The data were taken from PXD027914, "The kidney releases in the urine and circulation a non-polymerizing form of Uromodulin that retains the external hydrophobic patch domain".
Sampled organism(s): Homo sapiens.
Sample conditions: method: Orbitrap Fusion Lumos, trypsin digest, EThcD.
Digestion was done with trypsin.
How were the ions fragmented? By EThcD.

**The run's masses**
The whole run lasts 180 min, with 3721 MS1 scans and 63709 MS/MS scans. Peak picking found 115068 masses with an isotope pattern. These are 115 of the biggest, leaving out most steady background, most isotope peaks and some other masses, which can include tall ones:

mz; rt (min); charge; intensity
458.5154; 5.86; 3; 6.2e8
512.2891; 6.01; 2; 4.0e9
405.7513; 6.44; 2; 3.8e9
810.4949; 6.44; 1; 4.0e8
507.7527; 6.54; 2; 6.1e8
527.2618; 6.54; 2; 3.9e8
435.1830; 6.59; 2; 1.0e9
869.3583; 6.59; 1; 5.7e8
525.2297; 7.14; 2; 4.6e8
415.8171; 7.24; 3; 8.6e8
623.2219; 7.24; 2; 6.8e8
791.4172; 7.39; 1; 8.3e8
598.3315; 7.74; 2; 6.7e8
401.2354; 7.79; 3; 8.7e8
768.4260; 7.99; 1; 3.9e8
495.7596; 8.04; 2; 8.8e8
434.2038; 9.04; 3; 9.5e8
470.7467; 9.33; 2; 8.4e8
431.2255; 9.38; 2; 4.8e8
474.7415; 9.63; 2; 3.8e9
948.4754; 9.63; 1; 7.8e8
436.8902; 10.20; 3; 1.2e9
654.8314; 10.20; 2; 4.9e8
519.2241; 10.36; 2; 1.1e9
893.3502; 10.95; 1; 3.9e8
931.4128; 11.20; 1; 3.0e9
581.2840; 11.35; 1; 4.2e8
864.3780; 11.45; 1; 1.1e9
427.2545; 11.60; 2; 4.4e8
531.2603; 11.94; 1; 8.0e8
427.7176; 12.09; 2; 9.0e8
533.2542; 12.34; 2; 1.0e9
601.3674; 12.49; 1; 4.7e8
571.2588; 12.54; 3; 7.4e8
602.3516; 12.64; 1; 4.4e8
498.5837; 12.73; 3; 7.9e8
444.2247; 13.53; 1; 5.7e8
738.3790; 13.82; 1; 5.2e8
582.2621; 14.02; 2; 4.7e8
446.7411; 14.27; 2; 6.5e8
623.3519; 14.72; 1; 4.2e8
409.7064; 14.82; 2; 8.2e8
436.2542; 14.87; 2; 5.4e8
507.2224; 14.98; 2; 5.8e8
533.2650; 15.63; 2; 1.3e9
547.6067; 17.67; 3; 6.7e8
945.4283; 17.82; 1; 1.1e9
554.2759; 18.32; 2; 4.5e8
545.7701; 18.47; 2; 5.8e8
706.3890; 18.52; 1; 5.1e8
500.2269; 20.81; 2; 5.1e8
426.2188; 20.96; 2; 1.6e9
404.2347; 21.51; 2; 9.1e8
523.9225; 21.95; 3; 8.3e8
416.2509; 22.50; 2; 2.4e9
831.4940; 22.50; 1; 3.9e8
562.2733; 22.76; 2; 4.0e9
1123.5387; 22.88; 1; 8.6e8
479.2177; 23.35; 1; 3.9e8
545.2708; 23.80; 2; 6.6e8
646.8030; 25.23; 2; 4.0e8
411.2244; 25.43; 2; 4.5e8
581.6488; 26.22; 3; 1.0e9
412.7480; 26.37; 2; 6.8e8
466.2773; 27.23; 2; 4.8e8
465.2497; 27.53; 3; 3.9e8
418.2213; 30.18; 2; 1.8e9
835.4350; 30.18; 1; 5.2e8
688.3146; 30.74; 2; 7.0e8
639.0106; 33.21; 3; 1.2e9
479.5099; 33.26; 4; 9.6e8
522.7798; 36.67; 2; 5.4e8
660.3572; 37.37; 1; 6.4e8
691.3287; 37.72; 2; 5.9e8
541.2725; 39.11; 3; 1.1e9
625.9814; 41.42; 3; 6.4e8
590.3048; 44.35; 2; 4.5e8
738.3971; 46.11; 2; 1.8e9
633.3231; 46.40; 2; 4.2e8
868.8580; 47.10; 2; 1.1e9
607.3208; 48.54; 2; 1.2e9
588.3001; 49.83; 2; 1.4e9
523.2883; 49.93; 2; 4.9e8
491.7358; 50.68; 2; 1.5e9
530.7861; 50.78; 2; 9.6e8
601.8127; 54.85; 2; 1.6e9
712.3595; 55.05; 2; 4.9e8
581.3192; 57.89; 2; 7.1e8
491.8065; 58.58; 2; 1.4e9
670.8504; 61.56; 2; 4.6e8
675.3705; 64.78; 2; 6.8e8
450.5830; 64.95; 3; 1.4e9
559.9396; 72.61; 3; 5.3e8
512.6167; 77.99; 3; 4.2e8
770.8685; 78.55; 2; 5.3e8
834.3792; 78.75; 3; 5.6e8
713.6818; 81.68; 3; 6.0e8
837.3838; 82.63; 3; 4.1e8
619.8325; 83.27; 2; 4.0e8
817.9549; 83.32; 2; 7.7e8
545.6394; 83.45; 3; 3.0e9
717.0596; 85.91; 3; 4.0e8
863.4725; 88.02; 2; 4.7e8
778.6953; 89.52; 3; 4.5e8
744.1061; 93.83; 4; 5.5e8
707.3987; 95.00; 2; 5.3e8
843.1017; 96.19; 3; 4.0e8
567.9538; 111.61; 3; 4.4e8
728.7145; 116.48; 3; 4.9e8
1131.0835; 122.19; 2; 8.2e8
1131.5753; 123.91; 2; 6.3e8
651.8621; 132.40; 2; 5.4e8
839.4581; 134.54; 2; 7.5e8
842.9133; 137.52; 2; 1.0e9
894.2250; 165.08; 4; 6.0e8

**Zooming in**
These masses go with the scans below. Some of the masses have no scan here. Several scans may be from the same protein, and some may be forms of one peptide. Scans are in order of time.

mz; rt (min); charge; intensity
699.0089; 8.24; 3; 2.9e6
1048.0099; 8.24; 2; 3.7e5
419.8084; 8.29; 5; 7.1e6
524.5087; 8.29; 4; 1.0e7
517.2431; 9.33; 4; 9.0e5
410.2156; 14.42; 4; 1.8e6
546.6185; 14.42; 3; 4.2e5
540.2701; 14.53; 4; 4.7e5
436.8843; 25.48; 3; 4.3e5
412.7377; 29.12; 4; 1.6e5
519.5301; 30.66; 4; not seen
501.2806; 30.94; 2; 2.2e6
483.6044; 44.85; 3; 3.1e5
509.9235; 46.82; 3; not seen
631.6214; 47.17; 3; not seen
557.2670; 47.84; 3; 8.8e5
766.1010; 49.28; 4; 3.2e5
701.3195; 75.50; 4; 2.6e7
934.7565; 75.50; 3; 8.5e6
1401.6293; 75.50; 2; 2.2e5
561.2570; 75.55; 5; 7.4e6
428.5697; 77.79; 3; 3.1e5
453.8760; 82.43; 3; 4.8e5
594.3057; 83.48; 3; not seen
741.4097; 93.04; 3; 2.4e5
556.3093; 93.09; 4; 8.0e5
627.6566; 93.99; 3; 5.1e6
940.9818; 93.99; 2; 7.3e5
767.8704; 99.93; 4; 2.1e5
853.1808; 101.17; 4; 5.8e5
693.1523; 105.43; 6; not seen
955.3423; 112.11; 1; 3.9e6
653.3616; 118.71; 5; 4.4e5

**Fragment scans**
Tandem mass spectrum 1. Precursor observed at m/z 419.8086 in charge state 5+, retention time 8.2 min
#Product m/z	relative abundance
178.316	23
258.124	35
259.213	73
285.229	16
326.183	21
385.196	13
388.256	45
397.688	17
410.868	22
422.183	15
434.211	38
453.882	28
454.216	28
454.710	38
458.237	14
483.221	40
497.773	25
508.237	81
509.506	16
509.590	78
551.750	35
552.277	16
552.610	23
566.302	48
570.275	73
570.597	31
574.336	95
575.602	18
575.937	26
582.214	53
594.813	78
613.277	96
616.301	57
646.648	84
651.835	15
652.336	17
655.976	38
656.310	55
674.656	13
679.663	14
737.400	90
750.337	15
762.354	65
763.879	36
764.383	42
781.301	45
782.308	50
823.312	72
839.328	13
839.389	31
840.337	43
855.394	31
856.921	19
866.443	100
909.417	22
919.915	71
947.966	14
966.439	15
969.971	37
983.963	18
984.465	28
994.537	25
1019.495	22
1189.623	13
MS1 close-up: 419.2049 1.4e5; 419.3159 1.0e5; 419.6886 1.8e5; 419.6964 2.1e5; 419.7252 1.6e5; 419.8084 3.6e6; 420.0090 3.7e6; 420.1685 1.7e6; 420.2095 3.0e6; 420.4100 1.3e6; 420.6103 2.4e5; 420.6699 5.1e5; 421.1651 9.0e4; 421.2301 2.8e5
Labelled peaks:
| m/z | ion |
|---|---|
| 458.237 | y4+ |
| 575.602 | y14+++ |
| 385.196 | z3+ |
| 570.275 | z5+ |
| 397.688 | z7++ |
| 454.710 | z8++ |
| 483.221 | z9++ |
| 551.750 | z10++ |
| 410.868 | z11+++ |
| 453.882 | z12+++ |
| 508.237 | z13+++ |
| 613.277 | z15+++ |
| 655.976 | z16+++ |
| 259.213 | c2+ |
| 388.256 | c3+ |
| 574.336 | c4+ |
| 737.400 | c5+ |
| 866.443 | c6+ |
| 994.537 | c7+ |
| 497.773 | c7++ |
| 566.302 | c8++ |
| 594.813 | c9++ |
| 651.835 | c10++ |
| 763.879 | c12++ |
| 509.590 | c12+++ |
| 552.277 | c13+++ |
| 646.648 | c16+++ |
| 909.417 | z8+H+ |
| 966.439 | z9+H+ |
| 839.389 | b14-NH3++ |
| 454.216 | z12+++ isotope |
| 552.610 | c13+++ isotope |
| 575.937 | y14+++ isotope |
| 652.336 | c10++ isotope |
| 656.310 | z16+++ isotope |
| 764.383 | c12++ isotope |
Likeliest peptide: IKEWYEKHGNSHQGEPR (confidence 0.99)

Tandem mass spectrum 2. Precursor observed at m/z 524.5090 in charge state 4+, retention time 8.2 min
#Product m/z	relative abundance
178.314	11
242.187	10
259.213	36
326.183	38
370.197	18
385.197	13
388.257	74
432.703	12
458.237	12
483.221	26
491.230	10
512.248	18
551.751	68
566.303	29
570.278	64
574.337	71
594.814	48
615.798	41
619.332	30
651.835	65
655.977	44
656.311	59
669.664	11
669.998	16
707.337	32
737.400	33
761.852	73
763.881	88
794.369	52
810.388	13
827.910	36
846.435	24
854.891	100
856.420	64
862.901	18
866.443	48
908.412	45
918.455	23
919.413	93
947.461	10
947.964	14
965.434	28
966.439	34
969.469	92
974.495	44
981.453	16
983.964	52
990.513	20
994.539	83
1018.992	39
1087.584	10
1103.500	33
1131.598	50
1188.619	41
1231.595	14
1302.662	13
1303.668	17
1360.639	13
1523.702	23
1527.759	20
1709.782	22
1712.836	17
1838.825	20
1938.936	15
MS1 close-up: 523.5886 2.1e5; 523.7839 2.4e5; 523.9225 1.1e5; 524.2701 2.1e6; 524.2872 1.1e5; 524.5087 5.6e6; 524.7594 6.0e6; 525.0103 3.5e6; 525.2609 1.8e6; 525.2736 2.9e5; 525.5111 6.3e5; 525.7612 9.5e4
The same neutral mass as scan 1, at another charge and at about the same time. Recurring here: scan 1's c10++, c12++, y4+, z3+, z5+, z9++, z10++ and z16+++.
Labelled peaks:
| m/z | ion |
|---|---|
| 458.237 | y4+ |
| 810.388 | y7+ |
| 981.453 | y9+ |
| 491.230 | y9++ |
| 862.901 | y14++ |
| 385.197 | z3+ |
| 570.278 | z5+ |
| 707.337 | z6+ |
| 794.369 | z7+ |
| 908.412 | z8+ |
| 965.434 | z9+ |
| 483.221 | z9++ |
| 551.751 | z10++ |
| 615.798 | z11++ |
| 761.852 | z13++ |
| 854.891 | z14++ |
| 919.413 | z15++ |
| 655.977 | z16+++ |
| 242.187 | b2+ |
| 259.213 | c2+ |
| 388.257 | c3+ |
| 574.337 | c4+ |
| 737.400 | c5+ |
| 866.443 | c6+ |
| 994.539 | c7+ |
| 1131.598 | c8+ |
| 566.303 | c8++ |
| 1188.619 | c9+ |
| 594.814 | c9++ |
| 1302.662 | c10+ |
| 651.835 | c10++ |
| 763.881 | c12++ |
| 827.910 | c13++ |
| 856.420 | c14++ |
| 969.469 | c16++ |
| 966.439 | z9+H+ |
| 1103.500 | z10+H+ |
| 1231.595 | z11+H+ |
| 1360.639 | z12+H+ |
| 1523.702 | z13+H+ |
| 1709.782 | z14+H+ |
| 1838.825 | z15+H+ |
| 656.311 | z16+++ isotope |
| 1303.668 | c10+ isotope |
Likeliest peptide: IKEWYEKHGNSHQGEPR (confidence 0.99)

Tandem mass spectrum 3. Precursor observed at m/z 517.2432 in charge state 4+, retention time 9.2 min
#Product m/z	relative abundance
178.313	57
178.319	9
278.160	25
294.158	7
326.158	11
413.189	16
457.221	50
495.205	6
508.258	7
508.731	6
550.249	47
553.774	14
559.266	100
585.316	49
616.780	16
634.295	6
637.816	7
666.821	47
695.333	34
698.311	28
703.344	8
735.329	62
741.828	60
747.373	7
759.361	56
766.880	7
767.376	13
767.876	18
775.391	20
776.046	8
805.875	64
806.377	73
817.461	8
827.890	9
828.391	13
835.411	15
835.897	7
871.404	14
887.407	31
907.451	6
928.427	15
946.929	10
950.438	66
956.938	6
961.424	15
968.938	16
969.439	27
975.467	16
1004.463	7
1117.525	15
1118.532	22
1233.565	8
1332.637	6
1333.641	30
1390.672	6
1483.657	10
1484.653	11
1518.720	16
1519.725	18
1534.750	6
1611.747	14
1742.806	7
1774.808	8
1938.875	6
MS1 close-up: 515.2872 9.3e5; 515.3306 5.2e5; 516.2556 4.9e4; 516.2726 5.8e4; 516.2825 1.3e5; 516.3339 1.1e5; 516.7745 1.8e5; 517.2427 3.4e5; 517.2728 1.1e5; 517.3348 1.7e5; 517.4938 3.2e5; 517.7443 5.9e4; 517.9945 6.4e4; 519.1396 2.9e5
Labelled peaks:
| m/z | ion |
|---|---|
| 703.344 | y11++ |
| 767.376 | y12++ |
| 835.897 | y13++ |
| 294.158 | z2+ |
| 457.221 | z3+ |
| 585.316 | z4+ |
| 835.411 | z6+ |
| 950.438 | z7+ |
| 553.774 | z8++ |
| 1332.637 | z10+ |
| 666.821 | z10++ |
| 695.333 | z11++ |
| 759.361 | z12++ |
| 827.890 | z13++ |
| 871.404 | z14++ |
| 928.427 | z15++ |
| 956.938 | z16++ |
| 326.158 | c3+ |
| 413.189 | c4+ |
| 550.249 | c5+ |
| 735.329 | c7+ |
| 961.424 | c9+ |
| 1117.525 | c10+ |
| 559.266 | c10++ |
| 616.780 | c11++ |
| 698.311 | c12++ |
| 741.828 | c13++ |
| 805.875 | c14++ |
| 887.407 | c15++ |
| 968.938 | c16++ |
| 1333.641 | z10+H+ |
| 1390.672 | z11+H+ |
| 1518.720 | z12+H+ |
| 1742.806 | z14+H+ |
| 767.876 | y12++ isotope |
| 806.377 | c14++ isotope |
| 828.391 | z13++ isotope |
| 969.439 | c16++ isotope |
| 1519.725 | z12+H+ isotope |
Likeliest peptide: HGNSHQGEPRDYSKYYK (confidence 0.99)

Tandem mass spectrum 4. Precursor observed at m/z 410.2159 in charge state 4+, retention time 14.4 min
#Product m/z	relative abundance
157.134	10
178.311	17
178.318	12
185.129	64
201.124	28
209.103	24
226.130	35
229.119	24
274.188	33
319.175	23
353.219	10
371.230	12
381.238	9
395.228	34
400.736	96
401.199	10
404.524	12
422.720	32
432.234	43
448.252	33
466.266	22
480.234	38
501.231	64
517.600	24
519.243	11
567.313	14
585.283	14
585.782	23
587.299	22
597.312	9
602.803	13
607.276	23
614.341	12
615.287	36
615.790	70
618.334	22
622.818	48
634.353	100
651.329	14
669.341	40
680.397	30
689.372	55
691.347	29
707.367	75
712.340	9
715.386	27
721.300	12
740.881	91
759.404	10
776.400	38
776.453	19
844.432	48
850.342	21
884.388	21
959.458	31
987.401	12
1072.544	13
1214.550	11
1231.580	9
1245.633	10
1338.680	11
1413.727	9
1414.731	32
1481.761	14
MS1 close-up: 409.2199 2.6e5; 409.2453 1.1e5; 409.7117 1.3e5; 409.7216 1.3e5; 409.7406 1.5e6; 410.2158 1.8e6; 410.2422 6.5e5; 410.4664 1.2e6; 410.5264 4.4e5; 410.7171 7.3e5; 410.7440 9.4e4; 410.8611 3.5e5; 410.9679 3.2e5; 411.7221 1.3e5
Labelled peaks:
| m/z | ion |
|---|---|
| 274.188 | y2+ |
| 602.803 | y10++ |
| 651.329 | y11++ |
| 395.228 | z3+ |
| 466.266 | z4+ |
| 567.313 | z5+ |
| 680.397 | z6+ |
| 1413.727 | z12+ |
| 707.367 | z12++ |
| 517.600 | z13+++ |
| 209.103 | b2+ |
| 597.312 | b5+ |
| 226.130 | c2+ |
| 614.341 | c5+ |
| 715.386 | c6+ |
| 844.432 | c7+ |
| 422.720 | c7++ |
| 959.458 | c8+ |
| 480.234 | c8++ |
| 1072.544 | c9+ |
| 587.299 | c10++ |
| 622.818 | c11++ |
| 691.347 | c12++ |
| 740.881 | c13++ |
| 1414.731 | z12+H+ |
| 353.219 | c3-H+ |
| 201.124 | internal-DL-CO |
| 229.119 | internal-DL |
Likeliest peptide: AHKPYTEDLTAHVR (confidence 0.99)

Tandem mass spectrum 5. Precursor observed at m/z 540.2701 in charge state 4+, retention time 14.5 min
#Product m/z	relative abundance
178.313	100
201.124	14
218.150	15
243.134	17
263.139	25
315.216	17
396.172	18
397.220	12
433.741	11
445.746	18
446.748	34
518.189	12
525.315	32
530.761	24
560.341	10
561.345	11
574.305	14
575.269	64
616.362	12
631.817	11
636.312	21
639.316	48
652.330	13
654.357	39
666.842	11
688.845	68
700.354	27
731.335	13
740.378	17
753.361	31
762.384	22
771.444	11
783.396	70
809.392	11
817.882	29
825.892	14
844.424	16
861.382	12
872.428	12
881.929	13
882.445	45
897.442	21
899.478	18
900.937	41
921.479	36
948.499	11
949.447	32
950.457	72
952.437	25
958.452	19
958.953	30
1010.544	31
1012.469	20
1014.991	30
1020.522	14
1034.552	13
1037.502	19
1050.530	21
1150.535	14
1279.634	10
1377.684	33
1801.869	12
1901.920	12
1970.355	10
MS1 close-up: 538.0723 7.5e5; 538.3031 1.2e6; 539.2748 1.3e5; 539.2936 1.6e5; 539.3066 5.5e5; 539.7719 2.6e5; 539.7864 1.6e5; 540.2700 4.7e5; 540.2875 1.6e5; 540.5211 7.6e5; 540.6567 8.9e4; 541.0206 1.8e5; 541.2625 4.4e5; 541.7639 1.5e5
Labelled peaks:
| m/z | ion |
|---|---|
| 652.330 | y6+ |
| 825.892 | y14++ |
| 636.312 | z6+ |
| 882.445 | z8+ |
| 1010.544 | z9+ |
| 574.305 | z10++ |
| 631.817 | z11++ |
| 753.361 | z13++ |
| 817.882 | z14++ |
| 881.929 | z15++ |
| 950.457 | z16++ |
| 243.134 | b2+ |
| 397.220 | c3+ |
| 525.315 | c4+ |
| 654.357 | c5+ |
| 783.396 | c6+ |
| 897.442 | c7+ |
| 1012.469 | c8+ |
| 575.269 | c9++ |
| 639.316 | c10++ |
| 688.845 | c11++ |
| 762.384 | c12++ |
| 872.428 | c14++ |
| 900.937 | c15++ |
| 1014.991 | c17++ |
| 1377.684 | z12+H+ |
Likeliest peptide: IEHKEENDHKVFYGGDLK (confidence 0.99)

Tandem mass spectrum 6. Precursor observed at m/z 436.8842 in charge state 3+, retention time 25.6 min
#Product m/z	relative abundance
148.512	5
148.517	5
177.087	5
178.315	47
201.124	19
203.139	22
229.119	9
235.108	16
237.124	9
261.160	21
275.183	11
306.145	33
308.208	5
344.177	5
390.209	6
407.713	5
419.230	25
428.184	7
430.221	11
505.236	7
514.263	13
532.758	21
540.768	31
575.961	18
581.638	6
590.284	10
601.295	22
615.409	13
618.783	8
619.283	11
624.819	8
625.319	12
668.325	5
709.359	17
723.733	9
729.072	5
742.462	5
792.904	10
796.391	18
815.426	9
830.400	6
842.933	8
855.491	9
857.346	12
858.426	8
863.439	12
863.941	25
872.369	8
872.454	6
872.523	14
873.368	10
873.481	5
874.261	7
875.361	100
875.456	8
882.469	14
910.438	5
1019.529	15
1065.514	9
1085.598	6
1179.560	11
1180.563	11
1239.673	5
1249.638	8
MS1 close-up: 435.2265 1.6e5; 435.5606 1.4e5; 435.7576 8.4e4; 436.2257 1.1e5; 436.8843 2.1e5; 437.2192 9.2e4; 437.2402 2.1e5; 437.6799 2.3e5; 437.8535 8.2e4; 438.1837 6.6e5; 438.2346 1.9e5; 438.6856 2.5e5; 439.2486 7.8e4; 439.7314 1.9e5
Labelled peaks:
| m/z | ion |
|---|---|
| 540.768 | y10++ |
| 428.184 | z3+ |
| 709.359 | z6+ |
| 796.391 | z7+ |
| 910.438 | z8+ |
| 532.758 | z10++ |
| 229.119 | b2+ |
| 514.263 | c5+ |
| 601.295 | c6+ |
| 882.469 | c9+ |
| 1019.529 | c10+ |
| 1179.560 | c11+ |
| 590.284 | c11++ |
| 1065.514 | z10+H+ |
| 201.124 | a2+ |
| 1180.563 | c11+ isotope |
Likeliest peptide: DLGPNSIPAHC(cam)K (confidence 0.99)

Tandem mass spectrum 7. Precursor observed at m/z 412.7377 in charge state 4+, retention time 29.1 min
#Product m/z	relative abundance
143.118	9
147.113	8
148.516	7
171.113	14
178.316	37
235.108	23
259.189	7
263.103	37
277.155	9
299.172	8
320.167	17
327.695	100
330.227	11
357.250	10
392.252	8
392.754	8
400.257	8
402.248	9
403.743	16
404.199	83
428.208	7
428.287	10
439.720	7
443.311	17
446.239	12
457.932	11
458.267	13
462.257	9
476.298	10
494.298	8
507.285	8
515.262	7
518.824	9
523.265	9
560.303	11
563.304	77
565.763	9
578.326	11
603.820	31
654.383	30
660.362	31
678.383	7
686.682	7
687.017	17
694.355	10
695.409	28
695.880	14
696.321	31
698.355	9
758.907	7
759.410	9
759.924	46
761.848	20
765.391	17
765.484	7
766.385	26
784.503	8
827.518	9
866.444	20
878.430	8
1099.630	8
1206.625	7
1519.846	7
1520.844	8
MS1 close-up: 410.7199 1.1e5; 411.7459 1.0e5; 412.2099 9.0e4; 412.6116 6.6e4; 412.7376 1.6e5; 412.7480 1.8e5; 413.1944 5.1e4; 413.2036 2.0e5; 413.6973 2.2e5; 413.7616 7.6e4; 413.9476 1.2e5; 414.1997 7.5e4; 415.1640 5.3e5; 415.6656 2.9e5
Labelled peaks:
| m/z | ion |
|---|---|
| 147.113 | y1+ |
| 457.932 | y13+++ |
| 259.189 | z2+ |
| 330.227 | z3+ |
| 443.311 | z4+ |
| 392.252 | z7++ |
| 476.298 | z9++ |
| 578.326 | z11++ |
| 678.383 | z13++ |
| 277.155 | b2+ |
| 494.298 | c4+ |
| 698.355 | c6+ |
| 866.444 | c8+ |
| 560.303 | c10++ |
| 1206.625 | c11+ |
| 603.820 | c11++ |
| 660.362 | c12++ |
| 695.880 | c13++ |
| 759.924 | c14++ |
| 759.410 | y14-NH3++ |
| 784.503 | z7+H+ |
| 1099.630 | z10+H+ |
| 400.257 | internal-SLAK |
| 458.267 | y13+++ isotope |
Likeliest peptide: IYISGM(ox)APRPSLAKK (confidence 0.99)

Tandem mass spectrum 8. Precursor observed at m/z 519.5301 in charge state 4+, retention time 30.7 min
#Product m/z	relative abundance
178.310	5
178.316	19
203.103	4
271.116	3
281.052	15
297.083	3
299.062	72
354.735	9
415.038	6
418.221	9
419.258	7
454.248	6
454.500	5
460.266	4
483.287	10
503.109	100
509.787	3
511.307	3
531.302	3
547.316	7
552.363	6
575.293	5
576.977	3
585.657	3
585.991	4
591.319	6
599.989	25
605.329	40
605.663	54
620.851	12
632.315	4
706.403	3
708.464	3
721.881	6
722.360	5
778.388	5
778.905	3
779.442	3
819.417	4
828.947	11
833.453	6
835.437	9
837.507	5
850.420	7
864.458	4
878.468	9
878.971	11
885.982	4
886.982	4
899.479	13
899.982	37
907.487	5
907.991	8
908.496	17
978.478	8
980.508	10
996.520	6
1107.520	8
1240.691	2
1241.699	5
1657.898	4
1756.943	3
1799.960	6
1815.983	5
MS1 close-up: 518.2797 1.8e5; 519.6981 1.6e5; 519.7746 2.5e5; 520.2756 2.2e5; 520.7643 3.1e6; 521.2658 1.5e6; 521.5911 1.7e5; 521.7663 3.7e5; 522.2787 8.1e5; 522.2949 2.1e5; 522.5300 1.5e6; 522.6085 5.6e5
Labelled peaks: none
Likeliest peptide: no confident match

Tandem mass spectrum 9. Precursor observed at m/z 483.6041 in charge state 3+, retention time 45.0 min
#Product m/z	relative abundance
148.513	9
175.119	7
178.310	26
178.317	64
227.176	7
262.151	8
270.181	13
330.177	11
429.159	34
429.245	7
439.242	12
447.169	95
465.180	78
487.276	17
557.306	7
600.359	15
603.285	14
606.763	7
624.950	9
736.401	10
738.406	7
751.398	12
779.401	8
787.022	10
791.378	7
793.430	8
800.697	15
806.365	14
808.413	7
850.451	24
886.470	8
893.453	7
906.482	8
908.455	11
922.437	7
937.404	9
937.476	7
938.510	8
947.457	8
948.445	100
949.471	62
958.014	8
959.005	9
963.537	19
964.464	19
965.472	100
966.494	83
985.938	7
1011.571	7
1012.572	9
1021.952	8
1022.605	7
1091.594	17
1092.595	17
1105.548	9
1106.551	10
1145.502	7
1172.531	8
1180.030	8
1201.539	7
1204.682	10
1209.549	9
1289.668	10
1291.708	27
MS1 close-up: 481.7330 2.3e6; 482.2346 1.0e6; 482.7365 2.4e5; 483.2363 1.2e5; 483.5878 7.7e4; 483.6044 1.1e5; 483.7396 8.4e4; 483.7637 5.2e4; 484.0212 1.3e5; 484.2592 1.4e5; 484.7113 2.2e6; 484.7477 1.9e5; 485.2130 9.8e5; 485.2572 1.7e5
Labelled peaks:
| m/z | ion |
|---|---|
| 175.119 | y1+ |
| 262.151 | y2+ |
| 487.276 | z4+ |
| 600.359 | z5+ |
| 1011.571 | z10+ |
| 439.242 | c4+ |
| 793.430 | c8+ |
| 850.451 | c9+ |
| 963.537 | c10+ |
| 1091.594 | c11+ |
| 1204.682 | c12+ |
| 1291.708 | c13+ |
| 1012.572 | z10+H+ |
| 1092.595 | c11+ isotope |
Likeliest peptide: NHAVLPSGGLQISR (confidence 0.90)

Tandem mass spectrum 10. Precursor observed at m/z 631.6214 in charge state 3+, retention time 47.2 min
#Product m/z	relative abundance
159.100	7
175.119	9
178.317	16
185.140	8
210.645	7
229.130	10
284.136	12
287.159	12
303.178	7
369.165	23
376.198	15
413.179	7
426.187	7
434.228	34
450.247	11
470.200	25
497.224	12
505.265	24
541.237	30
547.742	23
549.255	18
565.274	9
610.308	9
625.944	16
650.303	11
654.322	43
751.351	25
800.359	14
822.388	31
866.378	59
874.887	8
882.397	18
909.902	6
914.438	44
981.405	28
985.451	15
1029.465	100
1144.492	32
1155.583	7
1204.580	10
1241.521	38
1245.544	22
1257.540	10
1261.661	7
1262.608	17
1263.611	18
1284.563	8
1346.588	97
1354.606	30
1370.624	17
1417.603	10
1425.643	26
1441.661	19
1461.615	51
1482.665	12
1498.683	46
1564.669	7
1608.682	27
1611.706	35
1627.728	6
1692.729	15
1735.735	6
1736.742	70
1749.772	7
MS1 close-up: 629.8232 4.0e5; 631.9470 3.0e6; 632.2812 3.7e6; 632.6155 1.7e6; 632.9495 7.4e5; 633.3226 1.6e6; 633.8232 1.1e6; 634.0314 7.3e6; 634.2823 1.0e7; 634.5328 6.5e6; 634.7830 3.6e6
Labelled peaks:
| m/z | ion |
|---|---|
| 175.119 | y1+ |
| 303.178 | y2+ |
| 450.247 | y3+ |
| 565.274 | y4+ |
| 882.397 | y15++ |
| 159.100 | z1+ |
| 287.159 | z2+ |
| 434.228 | z3+ |
| 549.255 | z4+ |
| 650.303 | z5+ |
| 751.351 | z6+ |
| 800.359 | b7+ |
| 284.136 | c2+ |
| 413.179 | c3+ |
| 470.200 | c4+ |
| 541.237 | c5+ |
| 654.322 | c6+ |
| 914.438 | c8+ |
| 1029.465 | c9+ |
| 625.944 | prec-NH3+++ |
Likeliest peptide: EHEGAIYPDNTTDFQR (confidence 0.99)

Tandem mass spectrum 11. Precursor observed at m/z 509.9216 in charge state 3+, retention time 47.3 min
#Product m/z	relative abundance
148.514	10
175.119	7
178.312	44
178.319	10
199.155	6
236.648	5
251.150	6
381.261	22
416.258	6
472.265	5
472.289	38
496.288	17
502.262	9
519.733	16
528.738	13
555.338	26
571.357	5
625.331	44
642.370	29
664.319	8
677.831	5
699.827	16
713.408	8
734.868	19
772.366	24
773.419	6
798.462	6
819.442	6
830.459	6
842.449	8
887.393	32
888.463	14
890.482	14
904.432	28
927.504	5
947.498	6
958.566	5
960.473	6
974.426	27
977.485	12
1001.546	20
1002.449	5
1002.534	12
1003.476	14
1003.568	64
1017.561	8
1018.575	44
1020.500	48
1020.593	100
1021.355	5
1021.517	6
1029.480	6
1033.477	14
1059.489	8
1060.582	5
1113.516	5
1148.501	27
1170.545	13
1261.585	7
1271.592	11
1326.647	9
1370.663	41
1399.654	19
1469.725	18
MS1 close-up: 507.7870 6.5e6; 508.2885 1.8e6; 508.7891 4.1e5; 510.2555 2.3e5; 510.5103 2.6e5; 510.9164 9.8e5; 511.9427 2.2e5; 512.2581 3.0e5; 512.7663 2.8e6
Labelled peaks:
| m/z | ion |
|---|---|
| 175.119 | y1+ |
| 472.289 | y4+ |
| 236.648 | y4++ |
| 571.357 | y5+ |
| 773.419 | y7+ |
| 555.338 | z5+ |
| 642.370 | z6+ |
| 904.432 | z8+ |
| 1033.477 | z9+ |
| 1148.501 | z10+ |
| 1261.585 | z11+ |
| 699.827 | z12++ |
| 251.150 | b2+ |
| 528.738 | b9++ |
| 381.261 | c3+ |
| 496.288 | c4+ |
| 625.331 | c5+ |
| 772.366 | c6+ |
| 887.393 | c7+ |
| 974.426 | c8+ |
| 1170.545 | c10+ |
| 1271.592 | c11+ |
| 1370.663 | c12+ |
| 1399.654 | z12+H+ |
| 519.733 | b9-H2O++ |
Likeliest peptide: LHIDEM(ox)DSVPTVR (confidence 0.99)

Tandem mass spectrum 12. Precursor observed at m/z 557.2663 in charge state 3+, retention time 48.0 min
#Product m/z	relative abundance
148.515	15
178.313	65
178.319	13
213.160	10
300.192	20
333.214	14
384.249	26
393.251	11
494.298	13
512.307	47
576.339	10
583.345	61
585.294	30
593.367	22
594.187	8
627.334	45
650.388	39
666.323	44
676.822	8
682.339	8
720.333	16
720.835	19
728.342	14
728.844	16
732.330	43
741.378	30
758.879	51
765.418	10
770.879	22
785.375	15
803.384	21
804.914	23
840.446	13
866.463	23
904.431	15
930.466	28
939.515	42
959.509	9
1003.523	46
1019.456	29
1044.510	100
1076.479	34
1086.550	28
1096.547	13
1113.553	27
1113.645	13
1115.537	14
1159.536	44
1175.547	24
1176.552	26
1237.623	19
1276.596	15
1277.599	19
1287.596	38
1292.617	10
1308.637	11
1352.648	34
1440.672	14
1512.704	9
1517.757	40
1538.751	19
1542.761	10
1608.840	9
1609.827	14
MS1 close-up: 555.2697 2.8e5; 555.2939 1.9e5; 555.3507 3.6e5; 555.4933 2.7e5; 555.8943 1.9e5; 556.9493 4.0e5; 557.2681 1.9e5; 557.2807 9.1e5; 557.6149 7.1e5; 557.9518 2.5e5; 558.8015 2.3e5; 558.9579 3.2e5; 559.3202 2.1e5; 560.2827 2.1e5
Labelled peaks:
| m/z | ion |
|---|---|
| 1512.704 | c14+ |
Likeliest peptide: SVTDKDAGDYLC(cam)VAR (confidence 0.55)

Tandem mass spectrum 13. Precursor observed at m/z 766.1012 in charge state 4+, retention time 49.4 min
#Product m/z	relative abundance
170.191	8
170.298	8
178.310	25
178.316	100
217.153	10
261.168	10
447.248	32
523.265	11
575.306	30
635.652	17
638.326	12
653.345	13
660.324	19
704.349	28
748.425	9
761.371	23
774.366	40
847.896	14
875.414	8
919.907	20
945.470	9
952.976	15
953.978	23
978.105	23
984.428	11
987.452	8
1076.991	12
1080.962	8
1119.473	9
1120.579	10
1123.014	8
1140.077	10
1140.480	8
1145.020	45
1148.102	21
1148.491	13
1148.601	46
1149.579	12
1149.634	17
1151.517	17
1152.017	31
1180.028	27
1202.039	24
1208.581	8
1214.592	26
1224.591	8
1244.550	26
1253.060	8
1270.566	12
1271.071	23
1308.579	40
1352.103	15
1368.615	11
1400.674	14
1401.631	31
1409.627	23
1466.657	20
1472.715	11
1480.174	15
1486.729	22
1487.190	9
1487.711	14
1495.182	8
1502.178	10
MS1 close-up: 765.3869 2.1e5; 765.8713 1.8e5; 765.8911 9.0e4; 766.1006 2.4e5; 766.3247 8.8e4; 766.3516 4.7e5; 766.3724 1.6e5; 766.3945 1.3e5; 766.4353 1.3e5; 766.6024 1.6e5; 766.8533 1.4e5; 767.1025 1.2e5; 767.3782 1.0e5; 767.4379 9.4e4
Labelled peaks:
| m/z | ion |
|---|---|
| 1409.627 | y23++ |
| 523.265 | z4+ |
| 660.324 | z5+ |
| 774.366 | z6+ |
| 1224.591 | z10+ |
| 847.896 | z14++ |
| 1151.517 | z19++ |
| 1180.028 | z20++ |
| 1244.550 | z21++ |
| 1308.579 | z22++ |
| 1401.631 | z23++ |
| 261.168 | c2+ |
| 447.248 | c3+ |
| 575.306 | c4+ |
| 704.349 | c5+ |
| 761.371 | c6+ |
| 875.414 | c7+ |
| 1208.581 | c10+ |
| 1368.615 | c11+ |
| 919.907 | c15++ |
| 984.428 | c16++ |
| 1145.020 | c19++ |
| 1202.039 | c20++ |
| 1270.566 | c21++ |
| 1352.103 | c22++ |
| 1466.657 | c24++ |
| 978.105 | c24+++ |
| 1253.060 | b21-H2O++ |
| 1152.017 | z19++ isotope |
| 1271.071 | c21++ isotope |
Likeliest peptide: SRWQEGNVFSC(cam)SVM(ox)HEALHNHYTQK (confidence 0.99)

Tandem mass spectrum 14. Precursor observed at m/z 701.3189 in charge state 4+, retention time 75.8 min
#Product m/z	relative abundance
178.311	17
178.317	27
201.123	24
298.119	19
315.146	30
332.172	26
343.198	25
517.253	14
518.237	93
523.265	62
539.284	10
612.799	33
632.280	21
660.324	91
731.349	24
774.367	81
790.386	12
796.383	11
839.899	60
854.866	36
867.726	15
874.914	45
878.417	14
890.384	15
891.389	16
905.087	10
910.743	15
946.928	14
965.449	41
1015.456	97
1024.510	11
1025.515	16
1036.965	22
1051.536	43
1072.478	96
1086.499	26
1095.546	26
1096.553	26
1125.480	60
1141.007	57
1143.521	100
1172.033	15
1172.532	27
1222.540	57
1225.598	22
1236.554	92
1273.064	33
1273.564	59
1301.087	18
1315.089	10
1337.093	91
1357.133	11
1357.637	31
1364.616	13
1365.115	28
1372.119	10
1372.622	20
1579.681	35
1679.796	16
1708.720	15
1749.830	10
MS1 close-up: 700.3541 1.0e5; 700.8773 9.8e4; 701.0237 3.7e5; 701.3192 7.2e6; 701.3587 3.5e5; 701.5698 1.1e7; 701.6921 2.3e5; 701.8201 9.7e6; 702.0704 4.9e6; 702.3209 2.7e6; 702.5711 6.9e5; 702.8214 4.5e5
Against scan 13, this peptide measures about 259.13 Da lighter. The peaks in common include that scan's z4+, z5+ and z6+. Moved by the same mass, divided by the ion's charge: scan 13's c16++ to 854.866 (c14++ here), c19++ to 1015.456 (c17++ here), c20++ to 1072.478 (c18++ here), c21++ to 1141.007 (c19++ here), c22++ to 1222.540 (c20++ here).
Labelled peaks:
| m/z | ion |
|---|---|
| 539.284 | y4+ |
| 790.386 | y6+ |
| 523.265 | z4+ |
| 660.324 | z5+ |
| 774.367 | z6+ |
| 1024.510 | z8+ |
| 1095.546 | z9+ |
| 612.799 | z10++ |
| 796.383 | z13++ |
| 839.899 | z14++ |
| 1036.965 | z17++ |
| 1086.499 | z18++ |
| 1143.521 | z19++ |
| 1172.033 | z20++ |
| 1236.554 | z21++ |
| 315.146 | b2+ |
| 332.172 | c2+ |
| 518.237 | c4+ |
| 632.280 | c5+ |
| 731.349 | c6+ |
| 878.417 | c7+ |
| 965.449 | c8+ |
| 1125.480 | c9+ |
| 1579.681 | c13+ |
| 1708.720 | c14+ |
| 854.866 | c14++ |
| 890.384 | c15++ |
| 946.928 | c16++ |
| 1015.456 | c17++ |
| 1072.478 | c18++ |
| 1141.007 | c19++ |
| 1222.540 | c20++ |
| 1273.064 | c21++ |
| 1337.093 | c22++ |
| 1025.515 | z8+H+ |
| 1096.553 | z9+H+ |
| 1225.598 | z10+H+ |
| 1679.796 | z14+H+ |
| 298.119 | b2-NH3+ |
| 1172.532 | z20++ isotope |
| 1273.564 | c21++ isotope |
Likeliest peptide: WQEGNVFSC(cam)SVMHEALHNHYTQK (confidence 0.99)

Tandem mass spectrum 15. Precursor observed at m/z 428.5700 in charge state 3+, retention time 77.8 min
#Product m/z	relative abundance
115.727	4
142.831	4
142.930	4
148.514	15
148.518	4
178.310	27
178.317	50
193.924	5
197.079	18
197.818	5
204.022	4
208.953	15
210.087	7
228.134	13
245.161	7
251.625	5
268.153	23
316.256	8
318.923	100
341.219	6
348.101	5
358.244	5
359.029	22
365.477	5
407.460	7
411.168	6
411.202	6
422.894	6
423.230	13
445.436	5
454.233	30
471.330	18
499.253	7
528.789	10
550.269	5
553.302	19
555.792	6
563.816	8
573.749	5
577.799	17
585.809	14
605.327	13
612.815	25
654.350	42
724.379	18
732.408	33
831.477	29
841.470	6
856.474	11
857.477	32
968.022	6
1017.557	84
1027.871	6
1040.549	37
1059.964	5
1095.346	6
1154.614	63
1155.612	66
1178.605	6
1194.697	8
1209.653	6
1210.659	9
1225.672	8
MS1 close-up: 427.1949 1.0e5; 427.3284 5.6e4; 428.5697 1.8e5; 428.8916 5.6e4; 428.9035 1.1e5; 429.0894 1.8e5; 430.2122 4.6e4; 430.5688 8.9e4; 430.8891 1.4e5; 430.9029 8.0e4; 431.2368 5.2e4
Labelled peaks:
| m/z | ion |
|---|---|
| 528.789 | y8++ |
| 585.809 | y9++ |
| 268.153 | z2+ |
| 454.233 | z3+ |
| 553.302 | z4+ |
| 654.350 | z5+ |
| 1040.549 | z8+ |
| 577.799 | z9++ |
| 228.134 | b2+ |
| 341.219 | b3+ |
| 245.161 | c2+ |
| 358.244 | c3+ |
| 471.330 | c4+ |
| 732.408 | c6+ |
| 831.477 | c7+ |
| 1017.557 | c8+ |
| 1154.614 | c9+ |
| 422.894 | prec-NH3+++ |
| 1155.612 | c9+ isotope |
Likeliest peptide: LNLIC(cam)TVWHK (confidence 0.99)

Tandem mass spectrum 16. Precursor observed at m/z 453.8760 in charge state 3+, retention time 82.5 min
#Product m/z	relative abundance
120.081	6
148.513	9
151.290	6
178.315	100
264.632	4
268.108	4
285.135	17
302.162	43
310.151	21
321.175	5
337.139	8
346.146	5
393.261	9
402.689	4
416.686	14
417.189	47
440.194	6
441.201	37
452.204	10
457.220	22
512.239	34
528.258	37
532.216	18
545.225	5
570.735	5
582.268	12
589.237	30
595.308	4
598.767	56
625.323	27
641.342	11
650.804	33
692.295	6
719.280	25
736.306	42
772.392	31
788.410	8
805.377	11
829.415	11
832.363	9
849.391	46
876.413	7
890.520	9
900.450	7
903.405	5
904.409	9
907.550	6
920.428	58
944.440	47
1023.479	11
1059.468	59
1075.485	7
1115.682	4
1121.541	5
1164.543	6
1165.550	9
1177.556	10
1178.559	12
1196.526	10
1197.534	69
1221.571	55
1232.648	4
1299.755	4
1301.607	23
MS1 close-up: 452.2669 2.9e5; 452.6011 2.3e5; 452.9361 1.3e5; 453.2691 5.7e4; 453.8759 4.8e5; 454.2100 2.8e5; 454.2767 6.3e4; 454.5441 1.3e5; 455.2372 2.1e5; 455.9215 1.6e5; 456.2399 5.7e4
Labelled peaks: none
Likeliest peptide: no peptide assigned

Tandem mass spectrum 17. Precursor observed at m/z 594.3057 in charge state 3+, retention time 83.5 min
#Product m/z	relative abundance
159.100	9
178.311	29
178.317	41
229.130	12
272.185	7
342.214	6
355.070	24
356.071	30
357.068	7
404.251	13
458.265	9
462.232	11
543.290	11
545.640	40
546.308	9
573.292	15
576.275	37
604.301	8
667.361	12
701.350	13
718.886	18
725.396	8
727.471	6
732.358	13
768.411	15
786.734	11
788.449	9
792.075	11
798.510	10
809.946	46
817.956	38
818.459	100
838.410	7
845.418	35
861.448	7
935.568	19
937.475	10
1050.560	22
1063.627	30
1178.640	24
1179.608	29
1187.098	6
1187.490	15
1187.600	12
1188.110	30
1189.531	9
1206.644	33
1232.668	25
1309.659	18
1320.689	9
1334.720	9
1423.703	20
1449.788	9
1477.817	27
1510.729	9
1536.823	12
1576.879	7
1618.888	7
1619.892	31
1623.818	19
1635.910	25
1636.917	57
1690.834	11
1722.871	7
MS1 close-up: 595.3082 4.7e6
Labelled peaks:
| m/z | ion |
|---|---|
| 159.100 | z1+ |
| 272.185 | z2+ |
| 604.301 | z5+ |
| 732.358 | z6+ |
| 768.411 | z13++ |
| 937.475 | c8+ |
| 1050.560 | c9+ |
| 1309.659 | c11+ |
| 1423.703 | c12+ |
| 1510.729 | c13+ |
| 1623.818 | c14+ |
| 1536.823 | z13+H+ |
Likeliest peptide: DNAKNTLYLQMNSLR (confidence 0.90)

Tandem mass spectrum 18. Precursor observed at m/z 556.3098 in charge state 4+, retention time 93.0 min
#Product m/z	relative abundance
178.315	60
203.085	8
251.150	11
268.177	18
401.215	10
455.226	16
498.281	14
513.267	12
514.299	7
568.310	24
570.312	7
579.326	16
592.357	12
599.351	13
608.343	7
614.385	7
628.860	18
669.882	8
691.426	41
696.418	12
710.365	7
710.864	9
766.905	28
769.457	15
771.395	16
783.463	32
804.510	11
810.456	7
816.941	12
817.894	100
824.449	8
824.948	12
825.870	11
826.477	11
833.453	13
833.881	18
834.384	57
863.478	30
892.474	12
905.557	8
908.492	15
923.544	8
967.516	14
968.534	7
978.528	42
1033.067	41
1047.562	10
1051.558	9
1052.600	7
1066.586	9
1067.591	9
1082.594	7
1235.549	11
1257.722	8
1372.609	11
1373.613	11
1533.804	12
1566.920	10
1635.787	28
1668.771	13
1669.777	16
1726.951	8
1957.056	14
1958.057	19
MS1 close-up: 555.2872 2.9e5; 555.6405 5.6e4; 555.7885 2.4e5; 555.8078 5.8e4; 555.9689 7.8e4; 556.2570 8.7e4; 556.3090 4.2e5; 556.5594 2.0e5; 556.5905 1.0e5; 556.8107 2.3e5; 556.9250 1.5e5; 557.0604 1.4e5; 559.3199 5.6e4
Labelled peaks:
| m/z | ion |
|---|---|
| 401.215 | y3+ |
| 514.299 | y4+ |
| 1082.594 | y9+ |
| 824.449 | y14++ |
| 498.281 | z4+ |
| 771.395 | z6+ |
| 967.516 | z8+ |
| 1066.586 | z9+ |
| 710.365 | z12++ |
| 766.905 | z13++ |
| 978.528 | z17++ |
| 251.150 | b2+ |
| 669.882 | b12++ |
| 570.312 | b15+++ |
| 268.177 | c2+ |
| 592.357 | c5+ |
| 691.426 | c6+ |
| 804.510 | c7+ |
| 905.557 | c8+ |
| 579.326 | c10++ |
| 628.860 | c11++ |
| 783.463 | c14++ |
| 863.478 | c15++ |
| 1033.067 | c18++ |
| 1067.591 | z9+H+ |
| 1533.804 | z13+H+ |
| 1957.056 | z17+H+ |
| 710.864 | z12++ isotope |
| 824.948 | y14++ isotope |
| 1958.057 | z17+H+ isotope |
Likeliest peptide: LHQPVVLTDHVVPLC(cam)LPER (confidence 0.99)

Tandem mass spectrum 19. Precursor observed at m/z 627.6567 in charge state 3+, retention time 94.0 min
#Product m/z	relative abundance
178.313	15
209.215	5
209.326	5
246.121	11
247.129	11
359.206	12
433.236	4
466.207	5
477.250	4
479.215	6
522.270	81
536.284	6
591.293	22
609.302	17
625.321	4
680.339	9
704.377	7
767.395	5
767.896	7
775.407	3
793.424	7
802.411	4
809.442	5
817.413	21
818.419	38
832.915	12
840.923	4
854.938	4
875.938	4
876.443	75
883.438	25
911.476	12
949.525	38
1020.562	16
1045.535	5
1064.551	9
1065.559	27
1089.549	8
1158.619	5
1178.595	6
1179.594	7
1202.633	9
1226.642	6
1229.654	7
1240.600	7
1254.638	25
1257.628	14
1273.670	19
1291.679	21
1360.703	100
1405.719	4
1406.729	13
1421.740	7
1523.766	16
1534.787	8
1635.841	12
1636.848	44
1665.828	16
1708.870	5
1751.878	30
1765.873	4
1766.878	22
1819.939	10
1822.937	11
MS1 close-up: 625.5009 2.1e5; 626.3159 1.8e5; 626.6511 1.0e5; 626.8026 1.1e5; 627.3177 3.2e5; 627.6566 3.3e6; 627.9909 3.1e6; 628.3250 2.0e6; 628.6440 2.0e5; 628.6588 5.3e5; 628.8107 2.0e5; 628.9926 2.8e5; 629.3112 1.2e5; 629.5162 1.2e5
Labelled peaks:
| m/z | ion |
|---|---|
| 625.321 | y5+ |
| 809.442 | y7+ |
| 1421.740 | y12+ |
| 775.407 | y13++ |
| 840.923 | y14++ |
| 246.121 | z2+ |
| 359.206 | z3+ |
| 522.270 | z4+ |
| 609.302 | z5+ |
| 680.339 | z6+ |
| 793.424 | z7+ |
| 949.525 | z8+ |
| 1064.551 | z9+ |
| 1178.595 | z10+ |
| 1291.679 | z11+ |
| 1405.719 | z12+ |
| 767.395 | z13++ |
| 832.915 | z14++ |
| 1765.873 | z15+ |
| 883.438 | z15++ |
| 477.250 | c4+ |
| 591.293 | c5+ |
| 704.377 | c6+ |
| 818.419 | c7+ |
| 1089.549 | c9+ |
| 1202.633 | c10+ |
| 1273.670 | c11+ |
| 1360.703 | c12+ |
| 1523.766 | c13+ |
| 1636.848 | c14+ |
| 1751.878 | c15+ |
| 876.443 | c15++ |
| 247.129 | z2+H+ |
| 1065.559 | z9+H+ |
| 1406.729 | z12+H+ |
| 1534.787 | z13+H+ |
| 1665.828 | z14+H+ |
| 1766.878 | z15+H+ |
| 817.413 | c7-H+ |
| 1635.841 | c14-H+ |
| 479.215 | internal-SYLD |
| 767.896 | z13++ isotope |
| 1179.594 | z10+ isotope |
Likeliest peptide: VTMQNLNDRLASYLDK (confidence 0.99)

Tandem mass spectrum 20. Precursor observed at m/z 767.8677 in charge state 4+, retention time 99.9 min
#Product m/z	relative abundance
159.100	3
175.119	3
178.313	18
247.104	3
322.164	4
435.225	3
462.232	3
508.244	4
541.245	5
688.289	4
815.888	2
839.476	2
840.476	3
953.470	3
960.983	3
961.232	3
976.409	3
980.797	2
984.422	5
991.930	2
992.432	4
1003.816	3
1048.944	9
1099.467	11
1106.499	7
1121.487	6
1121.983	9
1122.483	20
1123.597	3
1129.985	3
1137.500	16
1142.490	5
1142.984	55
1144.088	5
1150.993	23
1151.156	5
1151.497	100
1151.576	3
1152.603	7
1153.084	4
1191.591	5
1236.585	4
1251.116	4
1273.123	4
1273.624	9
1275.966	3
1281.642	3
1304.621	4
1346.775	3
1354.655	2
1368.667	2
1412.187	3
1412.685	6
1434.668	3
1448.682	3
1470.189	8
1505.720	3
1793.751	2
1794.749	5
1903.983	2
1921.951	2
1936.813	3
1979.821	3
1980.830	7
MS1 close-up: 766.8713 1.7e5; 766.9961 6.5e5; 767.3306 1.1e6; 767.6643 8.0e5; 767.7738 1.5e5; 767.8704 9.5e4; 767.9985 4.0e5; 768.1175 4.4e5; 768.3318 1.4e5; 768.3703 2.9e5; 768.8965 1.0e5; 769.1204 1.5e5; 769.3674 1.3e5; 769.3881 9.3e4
Labelled peaks:
| m/z | ion |
|---|---|
| 541.245 | y4+ |
| 688.289 | z5+ |
| 815.888 | z14++ |
| 1304.621 | z22++ |
| 1368.667 | z23++ |
| 1412.187 | z24++ |
| 247.104 | c2+ |
| 462.232 | c4+ |
| 953.470 | c8+ |
| 1191.591 | c21++ |
| 1273.123 | c22++ |
| 1354.655 | c23++ |
| 1434.668 | c24++ |
| 1470.189 | c25++ |
| 1273.624 | c22++ isotope |
| 1412.685 | z24++ isotope |
Likeliest peptide: DNSKNTLYLQMNSLRAEDTAVYYC(cam)AK (confidence 0.90)

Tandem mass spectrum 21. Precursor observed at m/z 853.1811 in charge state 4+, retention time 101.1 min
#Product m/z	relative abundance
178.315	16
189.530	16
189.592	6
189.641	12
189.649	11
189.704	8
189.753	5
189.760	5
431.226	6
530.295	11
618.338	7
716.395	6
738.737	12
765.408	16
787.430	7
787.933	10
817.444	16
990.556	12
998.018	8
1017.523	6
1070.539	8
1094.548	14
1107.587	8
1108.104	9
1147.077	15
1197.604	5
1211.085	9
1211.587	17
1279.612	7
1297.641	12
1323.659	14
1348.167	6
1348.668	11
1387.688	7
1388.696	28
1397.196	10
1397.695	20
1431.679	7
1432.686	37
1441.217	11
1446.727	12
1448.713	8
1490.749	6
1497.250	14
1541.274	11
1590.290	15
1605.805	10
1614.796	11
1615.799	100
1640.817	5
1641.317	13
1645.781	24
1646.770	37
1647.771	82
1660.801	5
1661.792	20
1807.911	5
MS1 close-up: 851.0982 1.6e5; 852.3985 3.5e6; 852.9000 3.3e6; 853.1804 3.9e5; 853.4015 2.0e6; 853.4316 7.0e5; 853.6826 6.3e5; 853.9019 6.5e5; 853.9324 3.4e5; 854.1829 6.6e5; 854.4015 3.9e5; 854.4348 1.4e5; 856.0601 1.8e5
Labelled peaks:
| m/z | ion |
|---|---|
| 618.338 | z5+ |
| 765.408 | z6+ |
| 990.556 | z8+ |
| 787.430 | z14++ |
| 1147.077 | z20++ |
| 1197.604 | z21++ |
| 1297.641 | z23++ |
| 1348.167 | z24++ |
| 1397.695 | z25++ |
| 1441.217 | z26++ |
| 1490.749 | z27++ |
| 1541.274 | z28++ |
| 1070.539 | z29+++ |
| 1660.801 | b16+ |
| 431.226 | c4+ |
| 530.295 | c5+ |
| 716.395 | c7+ |
| 817.444 | c8+ |
| 1017.523 | c10+ |
| 1211.085 | c23++ |
| 1323.659 | c25++ |
| 1397.196 | c26++ |
| 1446.727 | c27++ |
| 1497.250 | c28++ |
| 1590.290 | c29++ |
| 1640.817 | c30++ |
| 787.933 | z14++ isotope |
| 1211.587 | c23++ isotope |
| 1348.668 | z24++ isotope |
| 1641.317 | c30++ isotope |
Likeliest peptide: SPQTVSVTAETDTVFPC(cam)EATGKPKPFVTWTK (confidence 0.99)

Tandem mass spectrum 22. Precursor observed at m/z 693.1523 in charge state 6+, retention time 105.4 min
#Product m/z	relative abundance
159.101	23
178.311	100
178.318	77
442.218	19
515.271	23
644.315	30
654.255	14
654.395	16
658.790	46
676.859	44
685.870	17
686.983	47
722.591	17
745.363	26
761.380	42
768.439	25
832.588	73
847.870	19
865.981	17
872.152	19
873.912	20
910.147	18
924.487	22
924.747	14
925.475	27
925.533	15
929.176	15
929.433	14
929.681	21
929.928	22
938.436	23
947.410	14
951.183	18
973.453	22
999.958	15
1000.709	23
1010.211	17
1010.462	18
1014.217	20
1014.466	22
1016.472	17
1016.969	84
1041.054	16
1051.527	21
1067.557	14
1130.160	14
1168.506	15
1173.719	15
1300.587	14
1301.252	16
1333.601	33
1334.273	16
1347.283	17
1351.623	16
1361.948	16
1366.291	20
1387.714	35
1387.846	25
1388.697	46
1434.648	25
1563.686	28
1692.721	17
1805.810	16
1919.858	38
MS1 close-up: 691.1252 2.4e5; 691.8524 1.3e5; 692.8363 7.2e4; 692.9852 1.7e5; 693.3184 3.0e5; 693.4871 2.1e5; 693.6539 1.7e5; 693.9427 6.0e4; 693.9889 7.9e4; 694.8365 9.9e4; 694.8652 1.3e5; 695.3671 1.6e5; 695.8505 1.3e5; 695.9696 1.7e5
Labelled peaks: none
Likeliest peptide: unassigned

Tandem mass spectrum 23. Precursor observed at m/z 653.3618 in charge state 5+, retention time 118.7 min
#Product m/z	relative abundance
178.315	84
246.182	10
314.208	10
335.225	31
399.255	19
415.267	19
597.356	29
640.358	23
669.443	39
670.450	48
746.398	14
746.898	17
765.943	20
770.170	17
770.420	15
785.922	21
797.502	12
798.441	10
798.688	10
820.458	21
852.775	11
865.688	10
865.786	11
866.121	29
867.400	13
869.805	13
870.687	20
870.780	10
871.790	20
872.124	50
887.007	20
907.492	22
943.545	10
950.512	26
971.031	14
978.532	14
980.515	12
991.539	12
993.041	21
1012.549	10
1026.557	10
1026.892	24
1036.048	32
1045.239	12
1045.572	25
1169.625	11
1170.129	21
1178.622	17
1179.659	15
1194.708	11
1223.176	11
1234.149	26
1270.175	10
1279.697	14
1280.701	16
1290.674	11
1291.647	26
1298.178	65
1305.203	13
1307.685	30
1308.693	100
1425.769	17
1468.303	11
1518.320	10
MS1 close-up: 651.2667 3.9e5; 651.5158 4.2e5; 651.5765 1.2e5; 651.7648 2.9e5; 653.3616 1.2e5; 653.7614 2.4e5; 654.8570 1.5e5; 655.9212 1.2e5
Labelled peaks:
| m/z | ion |
|---|---|
| 246.182 | y2+ |
| 943.545 | y18++ |
| 669.443 | z6+ |
| 335.225 | z6++ |
| 797.502 | z8+ |
| 399.255 | z8++ |
| 597.356 | z12++ |
| 765.943 | z15++ |
| 887.007 | z17++ |
| 993.041 | z19++ |
| 869.805 | z24+++ |
| 950.512 | z26+++ |
| 415.267 | c4+ |
| 820.458 | c7+ |
| 907.492 | c8+ |
| 1279.697 | c11+ |
| 746.398 | c13++ |
| 1036.048 | c18++ |
| 1169.625 | c21++ |
| 1234.149 | c22++ |
| 1298.178 | c24++ |
| 865.786 | c24+++ |
| 978.532 | c27+++ |
| 1045.239 | c29+++ |
| 670.450 | z6+H+ |
| 1194.708 | z12+H+ |
| 314.208 | internal-ITV |
| 746.898 | c13++ isotope |
| 866.121 | c24+++ isotope |
| 1045.572 | c29+++ isotope |
| 1170.129 | c21++ isotope |
| 1280.701 | c11+ isotope |
Likeliest peptide: GIQVEIYSFPKDPEIHLSGPLEAGKPITVK (confidence 0.99)

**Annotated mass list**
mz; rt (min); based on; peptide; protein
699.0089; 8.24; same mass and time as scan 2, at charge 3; IKEWYEKHGNSHQGEPR; KRT10 (or a close relative), a contaminant
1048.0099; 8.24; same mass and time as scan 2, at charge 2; IKEWYEKHGNSHQGEPR; KRT10 (or a close relative), a contaminant
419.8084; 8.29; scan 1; IKEWYEKHGNSHQGEPR; KRT10 (or a close relative), a contaminant
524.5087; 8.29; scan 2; IKEWYEKHGNSHQGEPR; KRT10 (or a close relative), a contaminant
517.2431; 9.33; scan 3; HGNSHQGEPRDYSKYYK; KRT10 (or a close relative), a contaminant
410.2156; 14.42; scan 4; AHKPYTEDLTAHVR; GALNT18
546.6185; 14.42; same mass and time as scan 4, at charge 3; AHKPYTEDLTAHVR; GALNT18
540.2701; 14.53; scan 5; IEHKEENDHKVFYGGDLK; MXRA5
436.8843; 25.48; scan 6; DLGPNSIPAHC(cam)K; PCDH19 (or a close relative)
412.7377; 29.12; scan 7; IYISGM(ox)APRPSLAKK; VTN
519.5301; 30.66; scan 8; not assigned; -
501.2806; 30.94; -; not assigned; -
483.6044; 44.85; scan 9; NHAVLPSGGLQISR; HMCN1
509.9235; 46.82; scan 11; LHIDEM(ox)DSVPTVR; VCAM1
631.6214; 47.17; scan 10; EHEGAIYPDNTTDFQR; CP
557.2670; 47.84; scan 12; SVTDKDAGDYLC(cam)VAR (uncertain); MXRA5, if the peptide is right
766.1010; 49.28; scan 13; SRWQEGNVFSC(cam)SVM(ox)HEALHNHYTQK; IGHG4
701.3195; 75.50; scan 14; WQEGNVFSC(cam)SVMHEALHNHYTQK; IGHG4
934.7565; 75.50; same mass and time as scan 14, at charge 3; WQEGNVFSC(cam)SVMHEALHNHYTQK; IGHG4
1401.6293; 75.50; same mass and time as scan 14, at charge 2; WQEGNVFSC(cam)SVMHEALHNHYTQK; IGHG4
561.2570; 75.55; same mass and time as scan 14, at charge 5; WQEGNVFSC(cam)SVMHEALHNHYTQK; IGHG4
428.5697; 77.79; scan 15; LNLIC(cam)TVWHK; CD160
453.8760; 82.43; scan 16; not assigned; -
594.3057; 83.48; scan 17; DNAKNTLYLQMNSLR; IGHV3-74
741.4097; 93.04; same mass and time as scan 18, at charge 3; LHQPVVLTDHVVPLC(cam)LPER; F7
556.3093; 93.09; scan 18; LHQPVVLTDHVVPLC(cam)LPER; F7
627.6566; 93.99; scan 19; VTMQNLNDRLASYLDK; KRT10 (or a close relative), a contaminant
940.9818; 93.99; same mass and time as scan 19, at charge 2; VTMQNLNDRLASYLDK; KRT10 (or a close relative), a contaminant
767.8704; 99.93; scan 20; DNSKNTLYLQMNSLRAEDTAVYYC(cam)AK; IGHV3-23 (or a close relative)
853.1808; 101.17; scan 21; SPQTVSVTAETDTVFPC(cam)EATGKPKPFVTWTK; MXRA5
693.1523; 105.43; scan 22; not assigned; -
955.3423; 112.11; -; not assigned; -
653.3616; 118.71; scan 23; GIQVEIYSFPKDPEIHLSGPLEAGKPITVK; VCAM1

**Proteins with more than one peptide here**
- Scans 1, 2, 3 and 19: 3 peptides of Keratin, type I cytoskeletal 10 (KRT10, P13645), a common contaminant. These scans cover residues 148-163 and 178-201 of its 584 residues. 1 of the peptides could also come from a close relative.
- Scans 5 and 21: 2 peptides of Matrix-remodeling-associated protein 5 (MXRA5, Q9NR99). These scans cover residues 1859-1889 and 2245-2262 of its 2828 residues. Scan 12 may belong here too.
- Scans 11 and 23: 2 peptides of Vascular cell adhesion protein 1 (VCAM1, P19320). These scans cover residues 107-136 and 199-211 of its 739 residues.
- Scans 13 and 14: 2 peptides of Immunoglobulin heavy constant gamma 4 (IGHG4, P01861). These scans cover residues 295-319 of its 396 residues.